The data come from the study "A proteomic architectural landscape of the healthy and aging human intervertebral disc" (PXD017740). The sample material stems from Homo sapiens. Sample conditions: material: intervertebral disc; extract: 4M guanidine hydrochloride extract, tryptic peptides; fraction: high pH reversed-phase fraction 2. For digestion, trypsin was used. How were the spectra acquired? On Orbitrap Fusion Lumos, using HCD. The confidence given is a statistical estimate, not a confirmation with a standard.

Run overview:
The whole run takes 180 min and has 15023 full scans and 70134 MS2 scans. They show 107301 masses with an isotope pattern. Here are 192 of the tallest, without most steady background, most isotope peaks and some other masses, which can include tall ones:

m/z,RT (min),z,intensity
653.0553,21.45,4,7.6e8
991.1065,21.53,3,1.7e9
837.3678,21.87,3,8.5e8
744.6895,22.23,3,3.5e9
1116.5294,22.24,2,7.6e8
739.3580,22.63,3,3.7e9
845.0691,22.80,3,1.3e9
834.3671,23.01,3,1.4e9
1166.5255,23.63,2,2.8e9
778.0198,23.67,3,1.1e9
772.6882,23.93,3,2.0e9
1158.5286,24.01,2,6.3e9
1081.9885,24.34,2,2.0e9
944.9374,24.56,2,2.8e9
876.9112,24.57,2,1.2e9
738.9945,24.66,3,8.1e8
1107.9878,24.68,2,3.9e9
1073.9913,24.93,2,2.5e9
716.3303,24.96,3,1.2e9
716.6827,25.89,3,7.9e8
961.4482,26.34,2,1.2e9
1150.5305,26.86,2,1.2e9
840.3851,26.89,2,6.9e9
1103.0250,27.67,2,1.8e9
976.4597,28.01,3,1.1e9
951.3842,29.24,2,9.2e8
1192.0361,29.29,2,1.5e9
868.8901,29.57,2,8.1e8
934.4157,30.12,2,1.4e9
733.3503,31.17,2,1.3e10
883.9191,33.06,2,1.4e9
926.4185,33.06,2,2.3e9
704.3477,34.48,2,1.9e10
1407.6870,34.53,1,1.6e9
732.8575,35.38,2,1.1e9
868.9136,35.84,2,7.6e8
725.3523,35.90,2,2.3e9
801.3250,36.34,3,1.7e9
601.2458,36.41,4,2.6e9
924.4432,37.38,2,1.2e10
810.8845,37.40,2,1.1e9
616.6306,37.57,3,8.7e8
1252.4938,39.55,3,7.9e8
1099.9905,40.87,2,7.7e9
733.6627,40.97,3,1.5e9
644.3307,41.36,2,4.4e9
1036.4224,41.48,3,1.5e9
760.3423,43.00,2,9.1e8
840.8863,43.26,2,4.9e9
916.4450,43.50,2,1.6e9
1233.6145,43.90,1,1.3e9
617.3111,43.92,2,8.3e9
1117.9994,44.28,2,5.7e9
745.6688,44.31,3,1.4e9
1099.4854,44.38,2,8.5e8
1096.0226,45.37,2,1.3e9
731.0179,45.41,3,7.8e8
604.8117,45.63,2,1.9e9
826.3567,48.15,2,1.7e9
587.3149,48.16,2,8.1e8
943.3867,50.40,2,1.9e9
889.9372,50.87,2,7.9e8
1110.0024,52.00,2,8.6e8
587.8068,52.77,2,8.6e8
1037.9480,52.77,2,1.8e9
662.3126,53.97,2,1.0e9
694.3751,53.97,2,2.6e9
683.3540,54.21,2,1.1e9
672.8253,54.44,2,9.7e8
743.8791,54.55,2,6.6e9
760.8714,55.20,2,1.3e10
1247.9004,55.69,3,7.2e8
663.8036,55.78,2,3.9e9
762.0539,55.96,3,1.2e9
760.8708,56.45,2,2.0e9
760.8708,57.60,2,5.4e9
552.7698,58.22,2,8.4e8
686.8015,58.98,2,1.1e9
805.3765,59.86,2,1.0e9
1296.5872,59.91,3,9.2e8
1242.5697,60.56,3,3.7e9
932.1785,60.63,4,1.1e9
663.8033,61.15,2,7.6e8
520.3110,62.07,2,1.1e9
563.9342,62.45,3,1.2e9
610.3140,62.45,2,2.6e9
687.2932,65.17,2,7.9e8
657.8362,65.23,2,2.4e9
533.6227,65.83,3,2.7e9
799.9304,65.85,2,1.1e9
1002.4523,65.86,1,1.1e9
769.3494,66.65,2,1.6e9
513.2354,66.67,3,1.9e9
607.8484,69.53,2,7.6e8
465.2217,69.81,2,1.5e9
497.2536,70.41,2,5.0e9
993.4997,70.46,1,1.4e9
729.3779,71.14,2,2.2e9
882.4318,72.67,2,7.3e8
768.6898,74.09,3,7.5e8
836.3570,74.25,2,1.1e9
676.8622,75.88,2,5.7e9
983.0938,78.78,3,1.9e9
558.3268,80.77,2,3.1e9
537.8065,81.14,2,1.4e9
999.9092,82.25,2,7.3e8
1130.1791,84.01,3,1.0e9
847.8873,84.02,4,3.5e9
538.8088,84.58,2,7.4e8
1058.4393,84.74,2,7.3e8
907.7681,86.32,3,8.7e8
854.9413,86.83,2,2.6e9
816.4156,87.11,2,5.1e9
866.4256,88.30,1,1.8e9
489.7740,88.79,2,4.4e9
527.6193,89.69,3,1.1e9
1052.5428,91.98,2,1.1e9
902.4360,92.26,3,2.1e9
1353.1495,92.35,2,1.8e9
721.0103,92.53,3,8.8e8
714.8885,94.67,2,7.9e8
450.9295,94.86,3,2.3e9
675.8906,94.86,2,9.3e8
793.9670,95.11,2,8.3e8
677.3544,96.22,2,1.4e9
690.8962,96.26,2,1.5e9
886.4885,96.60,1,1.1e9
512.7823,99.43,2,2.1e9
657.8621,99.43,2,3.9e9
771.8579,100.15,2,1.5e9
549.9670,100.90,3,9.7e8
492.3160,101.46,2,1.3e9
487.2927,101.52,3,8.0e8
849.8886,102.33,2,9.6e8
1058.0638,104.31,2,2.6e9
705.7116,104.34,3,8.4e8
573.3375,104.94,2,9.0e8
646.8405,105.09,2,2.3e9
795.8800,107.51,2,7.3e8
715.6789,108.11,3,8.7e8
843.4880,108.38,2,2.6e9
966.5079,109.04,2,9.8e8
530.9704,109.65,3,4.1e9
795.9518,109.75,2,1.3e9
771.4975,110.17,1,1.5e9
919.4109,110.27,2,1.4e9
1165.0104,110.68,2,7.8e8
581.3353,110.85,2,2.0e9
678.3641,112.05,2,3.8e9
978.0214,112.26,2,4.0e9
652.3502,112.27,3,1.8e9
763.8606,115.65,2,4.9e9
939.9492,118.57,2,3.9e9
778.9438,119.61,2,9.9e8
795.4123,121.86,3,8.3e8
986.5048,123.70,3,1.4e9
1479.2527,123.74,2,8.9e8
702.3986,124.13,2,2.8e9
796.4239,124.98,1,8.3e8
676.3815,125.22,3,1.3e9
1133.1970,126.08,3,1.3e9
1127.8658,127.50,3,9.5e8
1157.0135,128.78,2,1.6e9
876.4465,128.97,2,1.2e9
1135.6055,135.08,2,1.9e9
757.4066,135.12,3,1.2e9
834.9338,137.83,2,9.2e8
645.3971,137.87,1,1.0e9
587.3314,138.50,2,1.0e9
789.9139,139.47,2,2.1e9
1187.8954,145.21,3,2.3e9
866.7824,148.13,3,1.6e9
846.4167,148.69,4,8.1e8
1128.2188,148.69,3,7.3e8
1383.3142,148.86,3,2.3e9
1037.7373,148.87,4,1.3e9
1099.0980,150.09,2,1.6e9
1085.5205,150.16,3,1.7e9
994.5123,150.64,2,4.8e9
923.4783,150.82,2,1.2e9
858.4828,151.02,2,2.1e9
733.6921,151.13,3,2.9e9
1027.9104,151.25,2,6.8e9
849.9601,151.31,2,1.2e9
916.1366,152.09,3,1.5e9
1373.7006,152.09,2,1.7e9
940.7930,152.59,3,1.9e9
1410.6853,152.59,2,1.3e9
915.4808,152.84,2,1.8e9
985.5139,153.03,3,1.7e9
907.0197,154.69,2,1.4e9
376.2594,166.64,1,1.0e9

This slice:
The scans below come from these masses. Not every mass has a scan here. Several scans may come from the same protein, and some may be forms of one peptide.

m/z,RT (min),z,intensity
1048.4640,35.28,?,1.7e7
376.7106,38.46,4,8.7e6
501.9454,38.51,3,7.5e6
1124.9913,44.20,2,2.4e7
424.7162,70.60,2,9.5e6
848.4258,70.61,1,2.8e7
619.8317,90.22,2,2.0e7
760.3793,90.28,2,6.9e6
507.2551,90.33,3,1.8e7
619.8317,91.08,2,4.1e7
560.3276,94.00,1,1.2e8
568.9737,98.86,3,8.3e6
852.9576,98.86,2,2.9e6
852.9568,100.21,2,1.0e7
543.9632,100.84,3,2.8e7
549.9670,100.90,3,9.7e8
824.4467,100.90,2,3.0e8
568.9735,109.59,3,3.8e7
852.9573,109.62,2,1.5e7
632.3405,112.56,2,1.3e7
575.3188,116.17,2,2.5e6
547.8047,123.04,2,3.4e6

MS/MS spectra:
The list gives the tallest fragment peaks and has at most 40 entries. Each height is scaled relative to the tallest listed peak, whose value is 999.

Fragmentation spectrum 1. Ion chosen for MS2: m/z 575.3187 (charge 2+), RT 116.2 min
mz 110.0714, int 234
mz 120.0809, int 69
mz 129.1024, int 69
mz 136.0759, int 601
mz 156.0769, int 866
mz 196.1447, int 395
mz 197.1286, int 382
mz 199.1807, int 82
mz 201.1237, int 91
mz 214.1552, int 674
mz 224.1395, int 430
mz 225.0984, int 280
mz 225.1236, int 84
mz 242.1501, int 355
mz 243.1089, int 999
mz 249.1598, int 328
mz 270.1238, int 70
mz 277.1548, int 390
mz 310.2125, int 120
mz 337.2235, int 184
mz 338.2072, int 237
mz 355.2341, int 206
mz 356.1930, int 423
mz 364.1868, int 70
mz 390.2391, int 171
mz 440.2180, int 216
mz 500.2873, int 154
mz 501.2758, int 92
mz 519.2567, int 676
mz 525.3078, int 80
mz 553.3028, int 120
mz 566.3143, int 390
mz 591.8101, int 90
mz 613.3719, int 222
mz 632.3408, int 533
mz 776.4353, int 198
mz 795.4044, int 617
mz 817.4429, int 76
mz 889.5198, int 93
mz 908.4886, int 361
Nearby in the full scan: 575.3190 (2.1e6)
Match: QLIYLYLSH [very strong, 99%]
Protein: Chondroadherin (CHAD, O15335)
Matched peaks:
- immonium H, 110.0714
- immonium Y, 136.0759
- y1, 156.0769
- internal LS, 201.1237
- a2, 214.1552
- b2-H2O, 224.1395
- y2-H2O, 225.0984
- b2-NH3, 225.1236
- b2, 242.1501
- y2, 243.1089
- internal IY-CO, 249.1598
- internal IY, 277.1548
- b3-H2O, 337.2235
- b3-NH3, 338.2072
- b3, 355.2341
- y3, 356.1930
- internal YLS, 364.1868
- internal LIY, 390.2391
- internal YLY, 440.2180
- b4-H2O, 500.2873
- b4-NH3, 501.2758
- y4, 519.2567
- internal IYLY, 553.3028
- p-H2O^2, 566.3143
- b5-H2O, 613.3719
- y5, 632.3408
- b6-H2O, 776.4353
- y6, 795.4044
- b7-H2O, 889.5198
- y7, 908.4886

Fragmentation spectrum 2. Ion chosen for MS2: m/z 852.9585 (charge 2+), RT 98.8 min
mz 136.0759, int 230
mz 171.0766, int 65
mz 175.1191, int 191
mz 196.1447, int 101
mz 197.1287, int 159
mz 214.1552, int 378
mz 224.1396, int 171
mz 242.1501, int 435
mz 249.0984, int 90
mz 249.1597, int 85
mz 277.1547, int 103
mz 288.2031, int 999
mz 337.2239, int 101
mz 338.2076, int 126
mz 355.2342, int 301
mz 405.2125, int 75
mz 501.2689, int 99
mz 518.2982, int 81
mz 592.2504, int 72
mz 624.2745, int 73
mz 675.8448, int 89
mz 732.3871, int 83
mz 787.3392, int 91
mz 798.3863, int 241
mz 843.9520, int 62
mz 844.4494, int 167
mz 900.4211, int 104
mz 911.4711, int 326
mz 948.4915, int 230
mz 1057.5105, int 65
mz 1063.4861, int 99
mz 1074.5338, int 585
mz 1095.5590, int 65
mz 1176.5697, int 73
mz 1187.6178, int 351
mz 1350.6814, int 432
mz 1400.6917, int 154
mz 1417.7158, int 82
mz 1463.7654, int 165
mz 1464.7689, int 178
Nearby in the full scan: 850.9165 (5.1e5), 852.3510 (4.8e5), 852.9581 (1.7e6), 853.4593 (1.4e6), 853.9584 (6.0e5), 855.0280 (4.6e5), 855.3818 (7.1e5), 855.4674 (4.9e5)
Compared with scan 1, this peptide measures about 555.28 Da heavier. Shared peaks include scan 1's b2 and b3. Moved by the same mass: that scan's y2 to 798.3863 (y6 here), y3 to 911.4711 (y7 here), y4 to 1074.5338 (y8 here), y5 to 1187.6178 (y9 here), y6 to 1350.6814 (y10 here).
Match: QLIYLYLSH(cam)NDIR [moderate, 65%]; alternatively none of these [very weak, 35%]
Protein: Chondroadherin (CHAD, O15335), if the peptide is right
Matched peaks:
- immonium Y, 136.0759
- y1, 175.1191
- a2, 214.1552
- b2-H2O, 224.1396
- b2, 242.1501
- internal IY-CO, 249.1597
- internal IY, 277.1547
- y2, 288.2031
- b3-H2O, 337.2239
- b3-NH3, 338.2076
- b3, 355.2342
- b4-NH3, 501.2689
- b4, 518.2982
- y10^2, 675.8448
- y11^2, 732.3871
- y6, 798.3863
- p-H2O^2, 843.9520
- p-NH3^2, 844.4494
- y7, 911.4711
- y8-NH3, 1057.5105
- y8, 1074.5338
- y9, 1187.6178
- y10, 1350.6814
- b11-NH3, 1400.6917
- b11, 1417.7158
- y11, 1463.7654
- y11 isotope, 1464.7689

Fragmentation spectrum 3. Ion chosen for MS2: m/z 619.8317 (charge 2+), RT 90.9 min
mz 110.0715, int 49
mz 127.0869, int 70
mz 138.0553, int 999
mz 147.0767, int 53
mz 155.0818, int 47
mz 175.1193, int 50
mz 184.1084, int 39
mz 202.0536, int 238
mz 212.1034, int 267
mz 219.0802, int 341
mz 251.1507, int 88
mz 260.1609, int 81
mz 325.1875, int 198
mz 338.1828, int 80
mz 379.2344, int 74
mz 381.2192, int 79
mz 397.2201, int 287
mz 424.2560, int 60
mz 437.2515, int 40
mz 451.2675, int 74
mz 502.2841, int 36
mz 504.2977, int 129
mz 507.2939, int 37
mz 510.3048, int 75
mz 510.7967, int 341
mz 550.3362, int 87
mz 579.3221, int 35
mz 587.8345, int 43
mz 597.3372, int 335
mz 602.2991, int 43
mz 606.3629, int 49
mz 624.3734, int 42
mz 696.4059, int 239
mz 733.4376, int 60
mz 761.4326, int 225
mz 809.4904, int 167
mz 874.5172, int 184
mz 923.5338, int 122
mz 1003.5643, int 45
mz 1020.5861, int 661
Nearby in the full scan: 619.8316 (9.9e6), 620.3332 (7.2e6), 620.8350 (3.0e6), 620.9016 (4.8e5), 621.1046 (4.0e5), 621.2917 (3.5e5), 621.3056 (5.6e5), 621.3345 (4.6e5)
Match: AM(ox)PNLVSLHLQ [very strong, 99%]
Protein: Chondroadherin (CHAD, O15335)
Matched peaks:
- immonium H, 110.0715
- y1, 147.0767
- b2-CH4SO, 155.0818
- internal PN-CO, 184.1084
- internal PN, 212.1034
- b2, 219.0802
- internal LH, 251.1507
- y2, 260.1609
- internal PNL, 325.1875
- internal SLH, 338.1828
- y3, 397.2201
- internal PNLV, 424.2560
- internal VSLH, 437.2515
- internal SLHL, 451.2675
- y9-NH3^2, 502.2841
- y4, 510.3048
- y9^2, 510.7967
- y5-H2O, 579.3221
- p-CH4SO^2, 587.8345
- y5, 597.3372
- internal PNLVSL, 624.3734
- y6, 696.4059
- y7, 809.4904
- y8, 923.5338
- y9-NH3, 1003.5643
- y9, 1020.5861

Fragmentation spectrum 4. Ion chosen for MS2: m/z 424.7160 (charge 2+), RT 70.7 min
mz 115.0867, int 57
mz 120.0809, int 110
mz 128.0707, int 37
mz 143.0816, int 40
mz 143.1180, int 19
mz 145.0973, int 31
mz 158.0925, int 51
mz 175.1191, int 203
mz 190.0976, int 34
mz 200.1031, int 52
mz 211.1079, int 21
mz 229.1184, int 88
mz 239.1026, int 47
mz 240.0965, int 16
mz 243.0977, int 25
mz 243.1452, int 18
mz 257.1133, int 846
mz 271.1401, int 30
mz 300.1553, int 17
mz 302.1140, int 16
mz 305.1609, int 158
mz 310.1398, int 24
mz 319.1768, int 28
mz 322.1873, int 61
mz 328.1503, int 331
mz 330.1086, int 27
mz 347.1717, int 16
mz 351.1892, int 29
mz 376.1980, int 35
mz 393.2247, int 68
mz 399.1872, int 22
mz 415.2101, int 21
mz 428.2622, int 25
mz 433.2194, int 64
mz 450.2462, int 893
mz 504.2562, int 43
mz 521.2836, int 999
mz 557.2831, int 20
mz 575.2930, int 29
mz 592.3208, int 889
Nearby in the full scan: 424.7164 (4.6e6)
Match: (fo)-EVAAGAFR [strong, 85%]; alternatively none of these [very weak, 15%]
Protein: Chondroadherin (CHAD, O15335)
Matched peaks:
- internal AA-CO, 115.0867
- immonium F, 120.0809
- internal AA, 143.0816
- y1-NH3, 158.0925
- y1, 175.1191
- internal AAG, 200.1031
- a2, 229.1184
- b2-H2O, 239.1026
- b2, 257.1133
- internal AAGA, 271.1401
- a3, 300.1553
- y2-NH3, 305.1609
- b3-H2O, 310.1398
- y2, 322.1873
- b3, 328.1503
- internal AGAF, 347.1717
- y3-NH3, 376.1980
- y3, 393.2247
- b4, 399.1872
- y4-NH3, 433.2194
- y4, 450.2462
- y5-NH3, 504.2562
- y5, 521.2836
- y6-NH3, 575.2930
- y6, 592.3208

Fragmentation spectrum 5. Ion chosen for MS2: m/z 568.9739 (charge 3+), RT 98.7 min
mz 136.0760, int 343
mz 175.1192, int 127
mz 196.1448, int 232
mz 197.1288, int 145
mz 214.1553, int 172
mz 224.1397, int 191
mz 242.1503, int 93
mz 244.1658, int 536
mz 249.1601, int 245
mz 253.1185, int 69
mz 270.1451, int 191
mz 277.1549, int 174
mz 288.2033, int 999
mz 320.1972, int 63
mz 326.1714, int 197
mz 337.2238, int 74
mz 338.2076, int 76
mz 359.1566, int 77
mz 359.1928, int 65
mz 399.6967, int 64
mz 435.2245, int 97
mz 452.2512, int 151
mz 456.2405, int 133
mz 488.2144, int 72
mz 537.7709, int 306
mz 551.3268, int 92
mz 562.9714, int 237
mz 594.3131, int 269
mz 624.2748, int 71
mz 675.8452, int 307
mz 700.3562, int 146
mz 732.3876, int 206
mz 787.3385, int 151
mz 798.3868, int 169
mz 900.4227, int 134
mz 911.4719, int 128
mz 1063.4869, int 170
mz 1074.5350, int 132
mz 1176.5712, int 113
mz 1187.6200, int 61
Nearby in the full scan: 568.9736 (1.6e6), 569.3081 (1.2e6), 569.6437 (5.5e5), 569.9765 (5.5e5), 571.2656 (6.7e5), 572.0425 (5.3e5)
Compared with scan 1, this peptide measures about 555.28 Da heavier. The peaks in common include scan 1's b2. Moved by the same mass: that scan's y2 to 798.3868 (y6 here), y3 to 911.4719 (y7 here), y4 to 1074.5350 (y8 here), y5 to 1187.6200 (y9 here).
Match: QLIYLYLSH(cam)NDIR [moderate, 65%]; alternatively none of these [very weak, 35%]
Protein: Chondroadherin (CHAD, O15335), if the peptide is right
Matched peaks:
- immonium Y, 136.0760
- y1, 175.1192
- a2, 214.1553
- b2-H2O, 224.1397
- b2, 242.1503
- internal IY-CO, 249.1601
- internal IY, 277.1549
- y2, 288.2033
- b3-H2O, 337.2238
- b3-NH3, 338.2076
- y6^2, 399.6967
- y7^2, 456.2405
- y8^2, 537.7709
- p-H2O^3, 562.9714
- y9^2, 594.3131
- y10^2, 675.8452
- b11-H2O^2, 700.3562
- y11^2, 732.3876
- y6, 798.3868
- y7, 911.4719
- y8, 1074.5350
- y9, 1187.6200

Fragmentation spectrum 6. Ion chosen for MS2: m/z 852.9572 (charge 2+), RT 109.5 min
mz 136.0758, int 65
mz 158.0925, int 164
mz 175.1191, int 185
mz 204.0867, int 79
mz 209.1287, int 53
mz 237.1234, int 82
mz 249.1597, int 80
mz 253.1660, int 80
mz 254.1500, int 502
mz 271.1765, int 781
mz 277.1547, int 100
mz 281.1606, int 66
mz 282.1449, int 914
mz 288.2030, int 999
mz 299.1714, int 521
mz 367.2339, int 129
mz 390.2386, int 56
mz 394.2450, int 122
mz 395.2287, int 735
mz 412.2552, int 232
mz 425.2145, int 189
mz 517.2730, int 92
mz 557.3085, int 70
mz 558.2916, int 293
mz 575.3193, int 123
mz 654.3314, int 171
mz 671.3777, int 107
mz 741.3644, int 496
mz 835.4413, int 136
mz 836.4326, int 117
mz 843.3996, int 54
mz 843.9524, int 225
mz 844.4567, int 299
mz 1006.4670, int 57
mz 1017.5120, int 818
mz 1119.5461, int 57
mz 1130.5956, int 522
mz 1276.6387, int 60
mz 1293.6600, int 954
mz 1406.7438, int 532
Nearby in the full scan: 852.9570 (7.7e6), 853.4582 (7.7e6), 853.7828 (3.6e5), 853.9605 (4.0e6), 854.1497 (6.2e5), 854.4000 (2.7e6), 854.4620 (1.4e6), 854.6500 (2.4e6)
Match: not identified

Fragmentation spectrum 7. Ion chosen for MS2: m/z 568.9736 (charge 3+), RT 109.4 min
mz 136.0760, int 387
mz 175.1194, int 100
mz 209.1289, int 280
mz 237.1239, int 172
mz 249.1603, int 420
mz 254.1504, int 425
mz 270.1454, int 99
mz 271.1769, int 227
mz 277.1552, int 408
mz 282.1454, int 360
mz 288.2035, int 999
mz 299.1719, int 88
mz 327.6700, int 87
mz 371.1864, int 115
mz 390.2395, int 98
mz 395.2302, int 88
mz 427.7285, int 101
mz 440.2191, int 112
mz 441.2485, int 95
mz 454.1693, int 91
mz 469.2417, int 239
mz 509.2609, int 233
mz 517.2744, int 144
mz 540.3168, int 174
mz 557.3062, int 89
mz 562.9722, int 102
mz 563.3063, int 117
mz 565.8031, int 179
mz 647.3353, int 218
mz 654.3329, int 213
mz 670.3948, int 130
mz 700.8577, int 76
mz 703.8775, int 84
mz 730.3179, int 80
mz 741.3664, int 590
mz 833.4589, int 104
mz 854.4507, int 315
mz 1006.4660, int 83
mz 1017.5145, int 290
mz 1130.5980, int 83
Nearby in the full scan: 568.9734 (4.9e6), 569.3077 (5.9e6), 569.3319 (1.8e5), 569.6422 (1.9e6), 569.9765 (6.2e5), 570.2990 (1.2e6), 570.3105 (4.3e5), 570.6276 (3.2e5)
Match: (cam)-QLIYLYLSHNDIR [very weak, 35%]; alternatively none of these [moderate, 65%]
Protein: Chondroadherin (CHAD, O15335), if the peptide is right
Matched peaks:
- immonium Y, 136.0760
- y1, 175.1194
- internal IY-CO, 249.1603
- a2, 271.1769
- internal IY, 277.1552
- b2-NH3, 282.1454
- y2, 288.2035
- b2, 299.1719
- y5^2, 327.6700
- y6^2, 371.1864
- internal LIY, 390.2395
- b3-NH3, 395.2302
- y7^2, 427.7285
- internal YLY, 440.2191
- internal SHND, 454.1693
- y8^2, 509.2609
- y4, 517.2744
- b4-H2O, 557.3062
- p-H2O^3, 562.9722
- p-H2O^3 isotope, 563.3063
- y9^2, 565.8031
- y10^2, 647.3353
- y5, 654.3329
- b5-H2O, 670.3948
- y11^2, 703.8775
- y6, 741.3664
- b6-H2O, 833.4589
- y7, 854.4507
- y8, 1017.5145
- y9, 1130.5980

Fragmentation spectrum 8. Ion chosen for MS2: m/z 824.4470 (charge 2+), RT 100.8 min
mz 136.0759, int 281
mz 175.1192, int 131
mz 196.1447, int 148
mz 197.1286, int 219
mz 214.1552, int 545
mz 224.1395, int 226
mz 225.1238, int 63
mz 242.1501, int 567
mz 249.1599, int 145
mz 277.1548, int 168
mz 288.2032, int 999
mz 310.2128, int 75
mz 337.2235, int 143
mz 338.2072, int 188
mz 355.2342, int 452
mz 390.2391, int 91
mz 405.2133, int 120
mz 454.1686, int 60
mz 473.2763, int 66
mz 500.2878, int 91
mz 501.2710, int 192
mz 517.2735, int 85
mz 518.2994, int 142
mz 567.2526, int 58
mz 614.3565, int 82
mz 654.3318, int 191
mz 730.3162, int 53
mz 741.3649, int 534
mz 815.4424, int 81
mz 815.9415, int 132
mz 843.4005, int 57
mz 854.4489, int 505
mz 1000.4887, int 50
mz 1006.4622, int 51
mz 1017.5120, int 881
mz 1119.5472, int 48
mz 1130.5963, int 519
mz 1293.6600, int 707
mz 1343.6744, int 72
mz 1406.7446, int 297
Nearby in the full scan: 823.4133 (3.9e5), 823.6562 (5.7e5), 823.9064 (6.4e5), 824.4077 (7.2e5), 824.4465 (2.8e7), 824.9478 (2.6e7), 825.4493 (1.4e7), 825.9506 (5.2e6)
Compared with scan 1, the neutral mass is about 498.26 Da heavier. Shared peaks include scan 1's b2 and b3. Shifted by that mass: scan 1's y1 to 654.3318 (y5 here), y2 to 741.3649 (y6 here), y3 to 854.4489 (y7 here), y4 to 1017.5120 (y8 here), y5 to 1130.5963 (y9 here).
Match: QLIYLYLSHNDIR [very strong, 99%]
Protein: Chondroadherin (CHAD, O15335)
Matched peaks:
- immonium Y, 136.0759
- y1, 175.1192
- a2, 214.1552
- b2-H2O, 224.1395
- b2-NH3, 225.1238
- b2, 242.1501
- internal IY-CO, 249.1599
- internal IY, 277.1548
- y2, 288.2032
- b3-H2O, 337.2235
- b3-NH3, 338.2072
- b3, 355.2342
- internal LIY, 390.2391
- internal SHND, 454.1686
- b4-H2O, 500.2878
- b4-NH3, 501.2710
- y4, 517.2735
- b4, 518.2994
- b5-NH3, 614.3565
- y5, 654.3318
- y6, 741.3649
- p-H2O^2, 815.4424
- p-NH3^2, 815.9415
- y7, 854.4489
- y8-NH3, 1000.4887
- y8, 1017.5120
- y9, 1130.5963
- y10, 1293.6600
- b11-NH3, 1343.6744
- y11, 1406.7446

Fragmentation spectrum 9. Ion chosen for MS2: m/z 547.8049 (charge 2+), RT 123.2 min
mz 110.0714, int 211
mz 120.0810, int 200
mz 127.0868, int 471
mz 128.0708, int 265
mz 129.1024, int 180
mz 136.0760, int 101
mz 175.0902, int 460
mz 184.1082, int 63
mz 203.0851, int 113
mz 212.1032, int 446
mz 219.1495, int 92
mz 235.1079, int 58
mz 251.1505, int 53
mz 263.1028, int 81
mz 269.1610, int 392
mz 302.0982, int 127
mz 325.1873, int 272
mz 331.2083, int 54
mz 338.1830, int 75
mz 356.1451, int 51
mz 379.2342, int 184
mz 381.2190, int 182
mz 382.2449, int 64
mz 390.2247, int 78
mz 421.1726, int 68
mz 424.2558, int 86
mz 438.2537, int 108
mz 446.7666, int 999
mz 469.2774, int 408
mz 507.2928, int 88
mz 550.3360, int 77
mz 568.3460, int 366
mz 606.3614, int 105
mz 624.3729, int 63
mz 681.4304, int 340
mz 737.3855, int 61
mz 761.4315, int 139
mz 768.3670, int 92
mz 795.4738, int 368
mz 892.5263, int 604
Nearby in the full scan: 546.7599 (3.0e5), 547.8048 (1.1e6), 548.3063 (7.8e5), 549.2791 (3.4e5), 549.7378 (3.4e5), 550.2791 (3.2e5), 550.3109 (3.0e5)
Match: AMPNLVSLHL [very strong, 99%]
Protein: Chondroadherin (CHAD, O15335)
Matched peaks:
- immonium H, 110.0714
- a2, 175.0902
- internal PN-CO, 184.1082
- b2, 203.0851
- internal PN, 212.1032
- y2-H2O, 251.1505
- y2, 269.1610
- internal PNL, 325.1873
- internal SLH, 338.1830
- y3, 382.2449
- internal PNLV, 424.2558
- y8-NH3^2, 438.2537
- y8^2, 446.7666
- y4, 469.2774
- y5-H2O, 550.3360
- y5, 568.3460
- internal PNLVSL, 624.3729
- y6, 681.4304
- y7, 795.4738
- y8, 892.5263

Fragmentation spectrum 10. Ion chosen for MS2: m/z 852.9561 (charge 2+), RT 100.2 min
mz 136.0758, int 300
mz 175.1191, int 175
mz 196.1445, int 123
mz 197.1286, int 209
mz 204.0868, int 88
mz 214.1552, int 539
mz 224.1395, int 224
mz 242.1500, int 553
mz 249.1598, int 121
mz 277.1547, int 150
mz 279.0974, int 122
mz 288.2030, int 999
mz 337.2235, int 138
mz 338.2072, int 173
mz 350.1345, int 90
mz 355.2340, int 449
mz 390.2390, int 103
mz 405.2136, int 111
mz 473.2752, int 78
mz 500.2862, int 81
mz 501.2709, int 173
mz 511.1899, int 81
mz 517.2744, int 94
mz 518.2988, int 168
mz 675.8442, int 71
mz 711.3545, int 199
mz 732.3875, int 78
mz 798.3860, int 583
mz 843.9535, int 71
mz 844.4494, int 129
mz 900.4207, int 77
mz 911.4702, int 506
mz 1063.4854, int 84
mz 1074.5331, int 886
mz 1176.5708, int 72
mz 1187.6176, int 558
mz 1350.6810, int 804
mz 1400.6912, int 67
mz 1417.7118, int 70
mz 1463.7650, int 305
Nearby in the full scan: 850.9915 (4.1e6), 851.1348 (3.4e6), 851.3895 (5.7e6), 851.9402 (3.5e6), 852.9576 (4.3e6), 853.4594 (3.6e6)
Compared with scan 8, this peptide measures about 57.02 Da heavier. Recurring here: scan 8's b2, b3, b4, y1, y2 and y4. Moved by the same mass: that scan's y5 to 711.3545, y6 to 798.3860, y7 to 911.4702, y8 to 1074.5331, y9 to 1187.6176.
Match: QLIYLYLSH(cam)NDIR [strong, 90%]
Protein: Chondroadherin (CHAD, O15335)
Matched peaks:
- immonium Y, 136.0758
- y1, 175.1191
- a2, 214.1552
- b2-H2O, 224.1395
- b2, 242.1500
- internal IY-CO, 249.1598
- internal IY, 277.1547
- y2, 288.2030
- b3-H2O, 337.2235
- b3-NH3, 338.2072
- b3, 355.2340
- internal LIY, 390.2390
- b4-H2O, 500.2862
- b4-NH3, 501.2709
- internal SH(cam)ND, 511.1899
- y4, 517.2744
- b4, 518.2988
- y10^2, 675.8442
- y5, 711.3545
- y11^2, 732.3875
- y6, 798.3860
- p-H2O^2, 843.9535
- p-NH3^2, 844.4494
- y7, 911.4702
- y8, 1074.5331
- y9, 1187.6176
- y10, 1350.6810
- b11-NH3, 1400.6912
- b11, 1417.7118
- y11, 1463.7650

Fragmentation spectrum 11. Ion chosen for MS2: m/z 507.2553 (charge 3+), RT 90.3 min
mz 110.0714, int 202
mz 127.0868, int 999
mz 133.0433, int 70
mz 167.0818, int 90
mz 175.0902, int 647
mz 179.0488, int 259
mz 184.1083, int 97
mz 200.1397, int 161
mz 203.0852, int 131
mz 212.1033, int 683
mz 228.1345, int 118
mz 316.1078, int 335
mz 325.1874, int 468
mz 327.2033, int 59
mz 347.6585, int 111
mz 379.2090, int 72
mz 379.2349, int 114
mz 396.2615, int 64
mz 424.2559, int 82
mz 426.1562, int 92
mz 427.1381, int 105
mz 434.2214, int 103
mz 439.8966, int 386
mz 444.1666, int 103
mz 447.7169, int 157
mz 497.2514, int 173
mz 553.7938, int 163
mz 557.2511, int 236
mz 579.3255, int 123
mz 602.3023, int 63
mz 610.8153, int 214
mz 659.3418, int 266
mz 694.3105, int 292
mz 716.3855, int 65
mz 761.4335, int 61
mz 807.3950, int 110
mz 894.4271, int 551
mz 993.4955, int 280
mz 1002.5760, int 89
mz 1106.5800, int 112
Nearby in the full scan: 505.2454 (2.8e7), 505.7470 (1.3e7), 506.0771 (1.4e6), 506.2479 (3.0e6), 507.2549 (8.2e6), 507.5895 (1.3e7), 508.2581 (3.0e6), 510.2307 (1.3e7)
Relative to scan 9, this peptide measures about 425.15 Da heavier. Recurring here: scan 9's b2. Moved by the same mass: that scan's y2 to 694.3105 (y5 here), y3 to 807.3950 (y6 here), y4 to 894.4271 (y7 here), y5 to 993.4955 (y8 here), y6 to 1106.5800 (y9 here).
Match: AMPNLVSLHLQHC(cam) [very strong, 99%]
Protein: Chondroadherin (CHAD, O15335)
Matched peaks:
- immonium H, 110.0714
- immonium C(cam), 133.0433
- a2, 175.0902
- y1, 179.0488
- internal PN-CO, 184.1083
- internal NL-CO, 200.1397
- b2, 203.0852
- internal PN, 212.1033
- internal NL, 228.1345
- y2, 316.1078
- internal PNL, 325.1874
- internal NLV, 327.2033
- y5^2, 347.6585
- internal HLQ, 379.2090
- internal PNLV, 424.2559
- y3-H2O, 426.1562
- y3-NH3, 427.1381
- y11^3, 439.8966
- y3, 444.1666
- y7^2, 447.7169
- y8^2, 497.2514
- y9^2, 553.7938
- y4, 557.2511
- y10-NH3^2, 602.3023
- y10^2, 610.8153
- y11^2, 659.3418
- y5, 694.3105
- y6, 807.3950
- y7, 894.4271
- y8, 993.4955
- y9, 1106.5800

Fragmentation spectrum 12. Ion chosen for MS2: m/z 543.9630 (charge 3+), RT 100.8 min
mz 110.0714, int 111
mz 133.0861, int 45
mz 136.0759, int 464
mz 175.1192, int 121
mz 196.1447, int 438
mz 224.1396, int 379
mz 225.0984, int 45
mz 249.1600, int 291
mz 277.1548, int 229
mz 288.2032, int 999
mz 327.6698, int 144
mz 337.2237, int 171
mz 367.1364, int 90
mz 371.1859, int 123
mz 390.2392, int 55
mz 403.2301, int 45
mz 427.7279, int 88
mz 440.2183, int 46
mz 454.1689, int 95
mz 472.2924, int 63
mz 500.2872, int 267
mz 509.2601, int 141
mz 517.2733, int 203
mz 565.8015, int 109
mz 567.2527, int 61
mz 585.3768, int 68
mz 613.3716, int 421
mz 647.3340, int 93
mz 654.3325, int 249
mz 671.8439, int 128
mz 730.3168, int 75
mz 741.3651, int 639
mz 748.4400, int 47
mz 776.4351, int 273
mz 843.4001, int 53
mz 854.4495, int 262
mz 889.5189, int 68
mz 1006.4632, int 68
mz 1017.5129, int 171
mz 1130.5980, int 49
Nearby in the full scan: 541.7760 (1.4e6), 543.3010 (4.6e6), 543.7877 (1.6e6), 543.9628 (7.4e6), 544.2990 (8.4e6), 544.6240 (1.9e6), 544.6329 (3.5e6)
Match: no reliable match

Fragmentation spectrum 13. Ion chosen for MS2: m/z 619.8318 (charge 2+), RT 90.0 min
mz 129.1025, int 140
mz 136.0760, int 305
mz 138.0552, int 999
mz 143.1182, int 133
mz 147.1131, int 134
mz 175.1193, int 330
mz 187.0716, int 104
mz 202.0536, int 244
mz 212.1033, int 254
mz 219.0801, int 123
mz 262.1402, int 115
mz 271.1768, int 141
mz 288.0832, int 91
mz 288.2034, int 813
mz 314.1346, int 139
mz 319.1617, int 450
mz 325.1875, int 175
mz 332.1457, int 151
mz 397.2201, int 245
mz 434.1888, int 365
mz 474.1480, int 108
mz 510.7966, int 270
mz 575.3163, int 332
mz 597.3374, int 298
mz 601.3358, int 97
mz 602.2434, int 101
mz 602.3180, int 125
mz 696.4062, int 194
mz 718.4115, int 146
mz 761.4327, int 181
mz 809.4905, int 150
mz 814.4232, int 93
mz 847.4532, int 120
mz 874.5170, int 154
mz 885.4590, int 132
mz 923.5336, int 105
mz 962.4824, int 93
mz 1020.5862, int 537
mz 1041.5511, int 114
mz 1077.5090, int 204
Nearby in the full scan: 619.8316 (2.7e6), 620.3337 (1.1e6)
Same precursor as scan 3. Shared peaks include scan 3's b2, y3, y5, y6, y7, y8, y9 and y9^2.
Match: AM(ox)PNLVSLHLQ [very strong, 99%]
Protein: Chondroadherin (CHAD, O15335)
Matched peaks:
- b2, 219.0801
- internal PNL, 325.1875
- y3, 397.2201
- y9^2, 510.7966
- y5, 597.3374
- y6, 696.4062
- y7, 809.4905
- y8, 923.5336
- b9-NH3, 962.4824
- y9, 1020.5862

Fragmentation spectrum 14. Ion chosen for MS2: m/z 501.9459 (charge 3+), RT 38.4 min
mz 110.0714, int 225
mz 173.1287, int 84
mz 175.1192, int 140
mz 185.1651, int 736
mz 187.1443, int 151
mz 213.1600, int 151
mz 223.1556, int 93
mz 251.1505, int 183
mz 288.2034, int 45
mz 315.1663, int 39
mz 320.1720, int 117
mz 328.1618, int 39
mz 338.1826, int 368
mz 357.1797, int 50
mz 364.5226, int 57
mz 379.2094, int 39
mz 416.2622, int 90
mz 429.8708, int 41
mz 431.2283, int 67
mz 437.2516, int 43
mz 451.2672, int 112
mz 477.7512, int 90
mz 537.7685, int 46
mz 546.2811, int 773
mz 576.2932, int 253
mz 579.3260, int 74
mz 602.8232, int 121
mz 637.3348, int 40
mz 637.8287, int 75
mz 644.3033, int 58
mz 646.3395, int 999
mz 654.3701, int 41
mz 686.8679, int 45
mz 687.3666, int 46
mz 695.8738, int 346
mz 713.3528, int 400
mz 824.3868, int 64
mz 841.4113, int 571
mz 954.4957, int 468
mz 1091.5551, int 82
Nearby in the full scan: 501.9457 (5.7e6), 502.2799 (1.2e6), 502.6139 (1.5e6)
Match: LVSLHLQHC(cam)QIR [very strong, 99%]
Protein: Chondroadherin (CHAD, O15335)
Matched peaks:
- immonium H, 110.0714
- y1, 175.1192
- a2, 185.1651
- b2, 213.1600
- internal LH-CO, 223.1556
- internal LH, 251.1505
- y2, 288.2034
- internal SLH-H2O, 320.1720
- internal SLH, 338.1826
- y5^2, 357.1797
- internal HLQ, 379.2094
- y3, 416.2622
- y10^3, 431.2283
- internal VSLH, 437.2516
- internal SLHL, 451.2672
- y7^2, 477.7512
- y8-NH3^2, 537.7685
- y8^2, 546.2811
- y4, 576.2932
- y9^2, 602.8232
- y10-H2O^2, 637.3348
- y10-NH3^2, 637.8287
- y10^2, 646.3395
- y11-H2O^2, 686.8679
- y11-NH3^2, 687.3666
- y11^2, 695.8738
- y5, 713.3528
- y6-NH3, 824.3868
- y6, 841.4113
- y7, 954.4957
- y8, 1091.5551

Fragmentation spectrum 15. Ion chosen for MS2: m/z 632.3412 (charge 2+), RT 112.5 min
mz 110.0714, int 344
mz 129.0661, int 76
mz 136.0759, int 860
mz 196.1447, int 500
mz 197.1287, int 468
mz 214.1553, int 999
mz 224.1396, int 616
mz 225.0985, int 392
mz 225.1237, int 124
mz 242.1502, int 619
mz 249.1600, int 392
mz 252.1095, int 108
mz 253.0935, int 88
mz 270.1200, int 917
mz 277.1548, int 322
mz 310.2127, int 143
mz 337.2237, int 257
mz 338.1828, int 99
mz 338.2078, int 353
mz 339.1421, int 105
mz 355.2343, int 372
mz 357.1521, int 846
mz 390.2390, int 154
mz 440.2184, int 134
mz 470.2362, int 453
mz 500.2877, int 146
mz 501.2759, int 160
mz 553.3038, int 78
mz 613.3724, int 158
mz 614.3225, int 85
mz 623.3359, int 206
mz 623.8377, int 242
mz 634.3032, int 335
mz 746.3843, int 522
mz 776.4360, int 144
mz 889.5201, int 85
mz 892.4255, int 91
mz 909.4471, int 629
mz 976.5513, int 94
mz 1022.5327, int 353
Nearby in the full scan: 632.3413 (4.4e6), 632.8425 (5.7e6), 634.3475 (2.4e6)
Compared with scan 1, this peptide measures about 114.04 Da heavier. Recurring here: that scan's b2 and b3. Moved by the same mass: that scan's y1 to 270.1200 (y2 here), y2 to 357.1521 (y3 here), y3 to 470.2362 (y4 here), y5 to 746.3843 (y6 here), y6 to 909.4471 (y7 here).
Match: QLIYLYLSHN [very strong, 99%]
Protein: Chondroadherin (CHAD, O15335)
Matched peaks:
- immonium H, 110.0714
- immonium Y, 136.0759
- a2, 214.1553
- b2-H2O, 224.1396
- internal SH, 225.0985
- b2-NH3, 225.1237
- b2, 242.1502
- internal IY-CO, 249.1600
- y2-H2O, 252.1095
- y2-NH3, 253.0935
- y2, 270.1200
- internal IY, 277.1548
- b3-H2O, 337.2237
- internal LSH, 338.1828
- b3-NH3, 338.2078
- y3-H2O, 339.1421
- b3, 355.2343
- y3, 357.1521
- internal LIY, 390.2390
- internal YLY, 440.2184
- y4, 470.2362
- b4-H2O, 500.2877
- b4-NH3, 501.2759
- internal IYLY, 553.3038
- b5-H2O, 613.3724
- p-H2O^2, 623.3359
- p-H2O^2 isotope, 623.8377
- y6, 746.3843
- b6-H2O, 776.4360
- b7-H2O, 889.5201
- y7-NH3, 892.4255
- y7, 909.4471
- b8-H2O, 976.5513
- y8, 1022.5327

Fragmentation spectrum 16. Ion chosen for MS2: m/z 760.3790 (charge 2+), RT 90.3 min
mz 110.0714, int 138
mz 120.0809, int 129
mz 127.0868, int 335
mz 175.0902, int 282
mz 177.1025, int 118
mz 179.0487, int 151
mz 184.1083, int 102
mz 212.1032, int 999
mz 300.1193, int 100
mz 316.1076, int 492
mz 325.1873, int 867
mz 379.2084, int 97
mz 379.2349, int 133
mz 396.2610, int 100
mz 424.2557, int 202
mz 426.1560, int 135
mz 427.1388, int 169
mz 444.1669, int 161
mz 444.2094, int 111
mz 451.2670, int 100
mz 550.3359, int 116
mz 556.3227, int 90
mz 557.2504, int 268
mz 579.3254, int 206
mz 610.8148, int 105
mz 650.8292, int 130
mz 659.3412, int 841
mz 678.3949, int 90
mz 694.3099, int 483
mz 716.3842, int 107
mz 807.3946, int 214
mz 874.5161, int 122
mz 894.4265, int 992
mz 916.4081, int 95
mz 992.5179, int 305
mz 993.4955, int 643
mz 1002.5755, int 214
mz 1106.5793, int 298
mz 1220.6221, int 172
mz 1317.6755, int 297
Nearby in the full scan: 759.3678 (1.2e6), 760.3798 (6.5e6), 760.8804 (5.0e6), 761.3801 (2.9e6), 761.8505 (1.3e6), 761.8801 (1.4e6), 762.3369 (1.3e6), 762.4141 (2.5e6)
The same neutral mass as scan 11, at another charge and at about the same time. Shared peaks include scan 11's y4, y5, y6, y7, y8, y9, y10^2 and y11^2.
Match: AMPNLVSLHLQHC(cam) [very strong, 99%]
Protein: Chondroadherin (CHAD, O15335)
Matched peaks:
- immonium H, 110.0714
- a2, 175.0902
- y1, 179.0487
- internal PN-CO, 184.1083
- internal PN, 212.1032
- y2, 316.1076
- internal PNL, 325.1873
- internal HLQ, 379.2084
- internal PNLV, 424.2557
- y3-H2O, 426.1560
- y3-NH3, 427.1388
- y3, 444.1669
- internal SLHL, 451.2670
- y4, 557.2504
- y10^2, 610.8148
- y11-NH3^2, 650.8292
- y11^2, 659.3412
- y5, 694.3099
- y6, 807.3946
- y7, 894.4265
- y8, 993.4955
- y9, 1106.5793
- y10, 1220.6221
- y11, 1317.6755

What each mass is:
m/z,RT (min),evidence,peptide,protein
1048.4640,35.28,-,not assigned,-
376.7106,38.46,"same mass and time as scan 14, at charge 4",LVSLHLQHC(cam)QIR,CHAD
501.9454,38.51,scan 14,LVSLHLQHC(cam)QIR,CHAD
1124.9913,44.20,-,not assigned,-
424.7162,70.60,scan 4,(fo)-EVAAGAFR,CHAD
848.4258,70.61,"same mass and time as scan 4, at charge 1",(fo)-EVAAGAFR,CHAD
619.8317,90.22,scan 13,AM(ox)PNLVSLHLQ,CHAD
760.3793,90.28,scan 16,AMPNLVSLHLQHC(cam),CHAD
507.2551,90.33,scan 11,AMPNLVSLHLQHC(cam),CHAD
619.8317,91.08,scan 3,AM(ox)PNLVSLHLQ,CHAD
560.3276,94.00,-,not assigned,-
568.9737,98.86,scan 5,QLIYLYLSH(cam)NDIR (uncertain),"CHAD, if the peptide is right"
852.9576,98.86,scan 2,QLIYLYLSH(cam)NDIR (uncertain),"CHAD, if the peptide is right"
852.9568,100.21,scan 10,QLIYLYLSH(cam)NDIR,CHAD
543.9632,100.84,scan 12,not assigned,-
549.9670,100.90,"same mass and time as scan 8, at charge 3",QLIYLYLSHNDIR,CHAD
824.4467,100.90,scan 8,QLIYLYLSHNDIR,CHAD
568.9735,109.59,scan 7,(cam)-QLIYLYLSHNDIR (only a guess),"CHAD, if the peptide is right"
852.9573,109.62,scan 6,not assigned,-
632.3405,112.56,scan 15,QLIYLYLSHN,CHAD
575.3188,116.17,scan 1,QLIYLYLSH,CHAD
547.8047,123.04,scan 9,AMPNLVSLHL,CHAD

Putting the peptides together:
- Scans 1, 3, 4, 8, 9, 10, 11, 13, 14, 15 and 16: 8 peptides of Chondroadherin (CHAD, O15335). These scans cover residues 73-96 and 100-112 of its 359 residues. Scans 2, 5 and 7 may belong here too.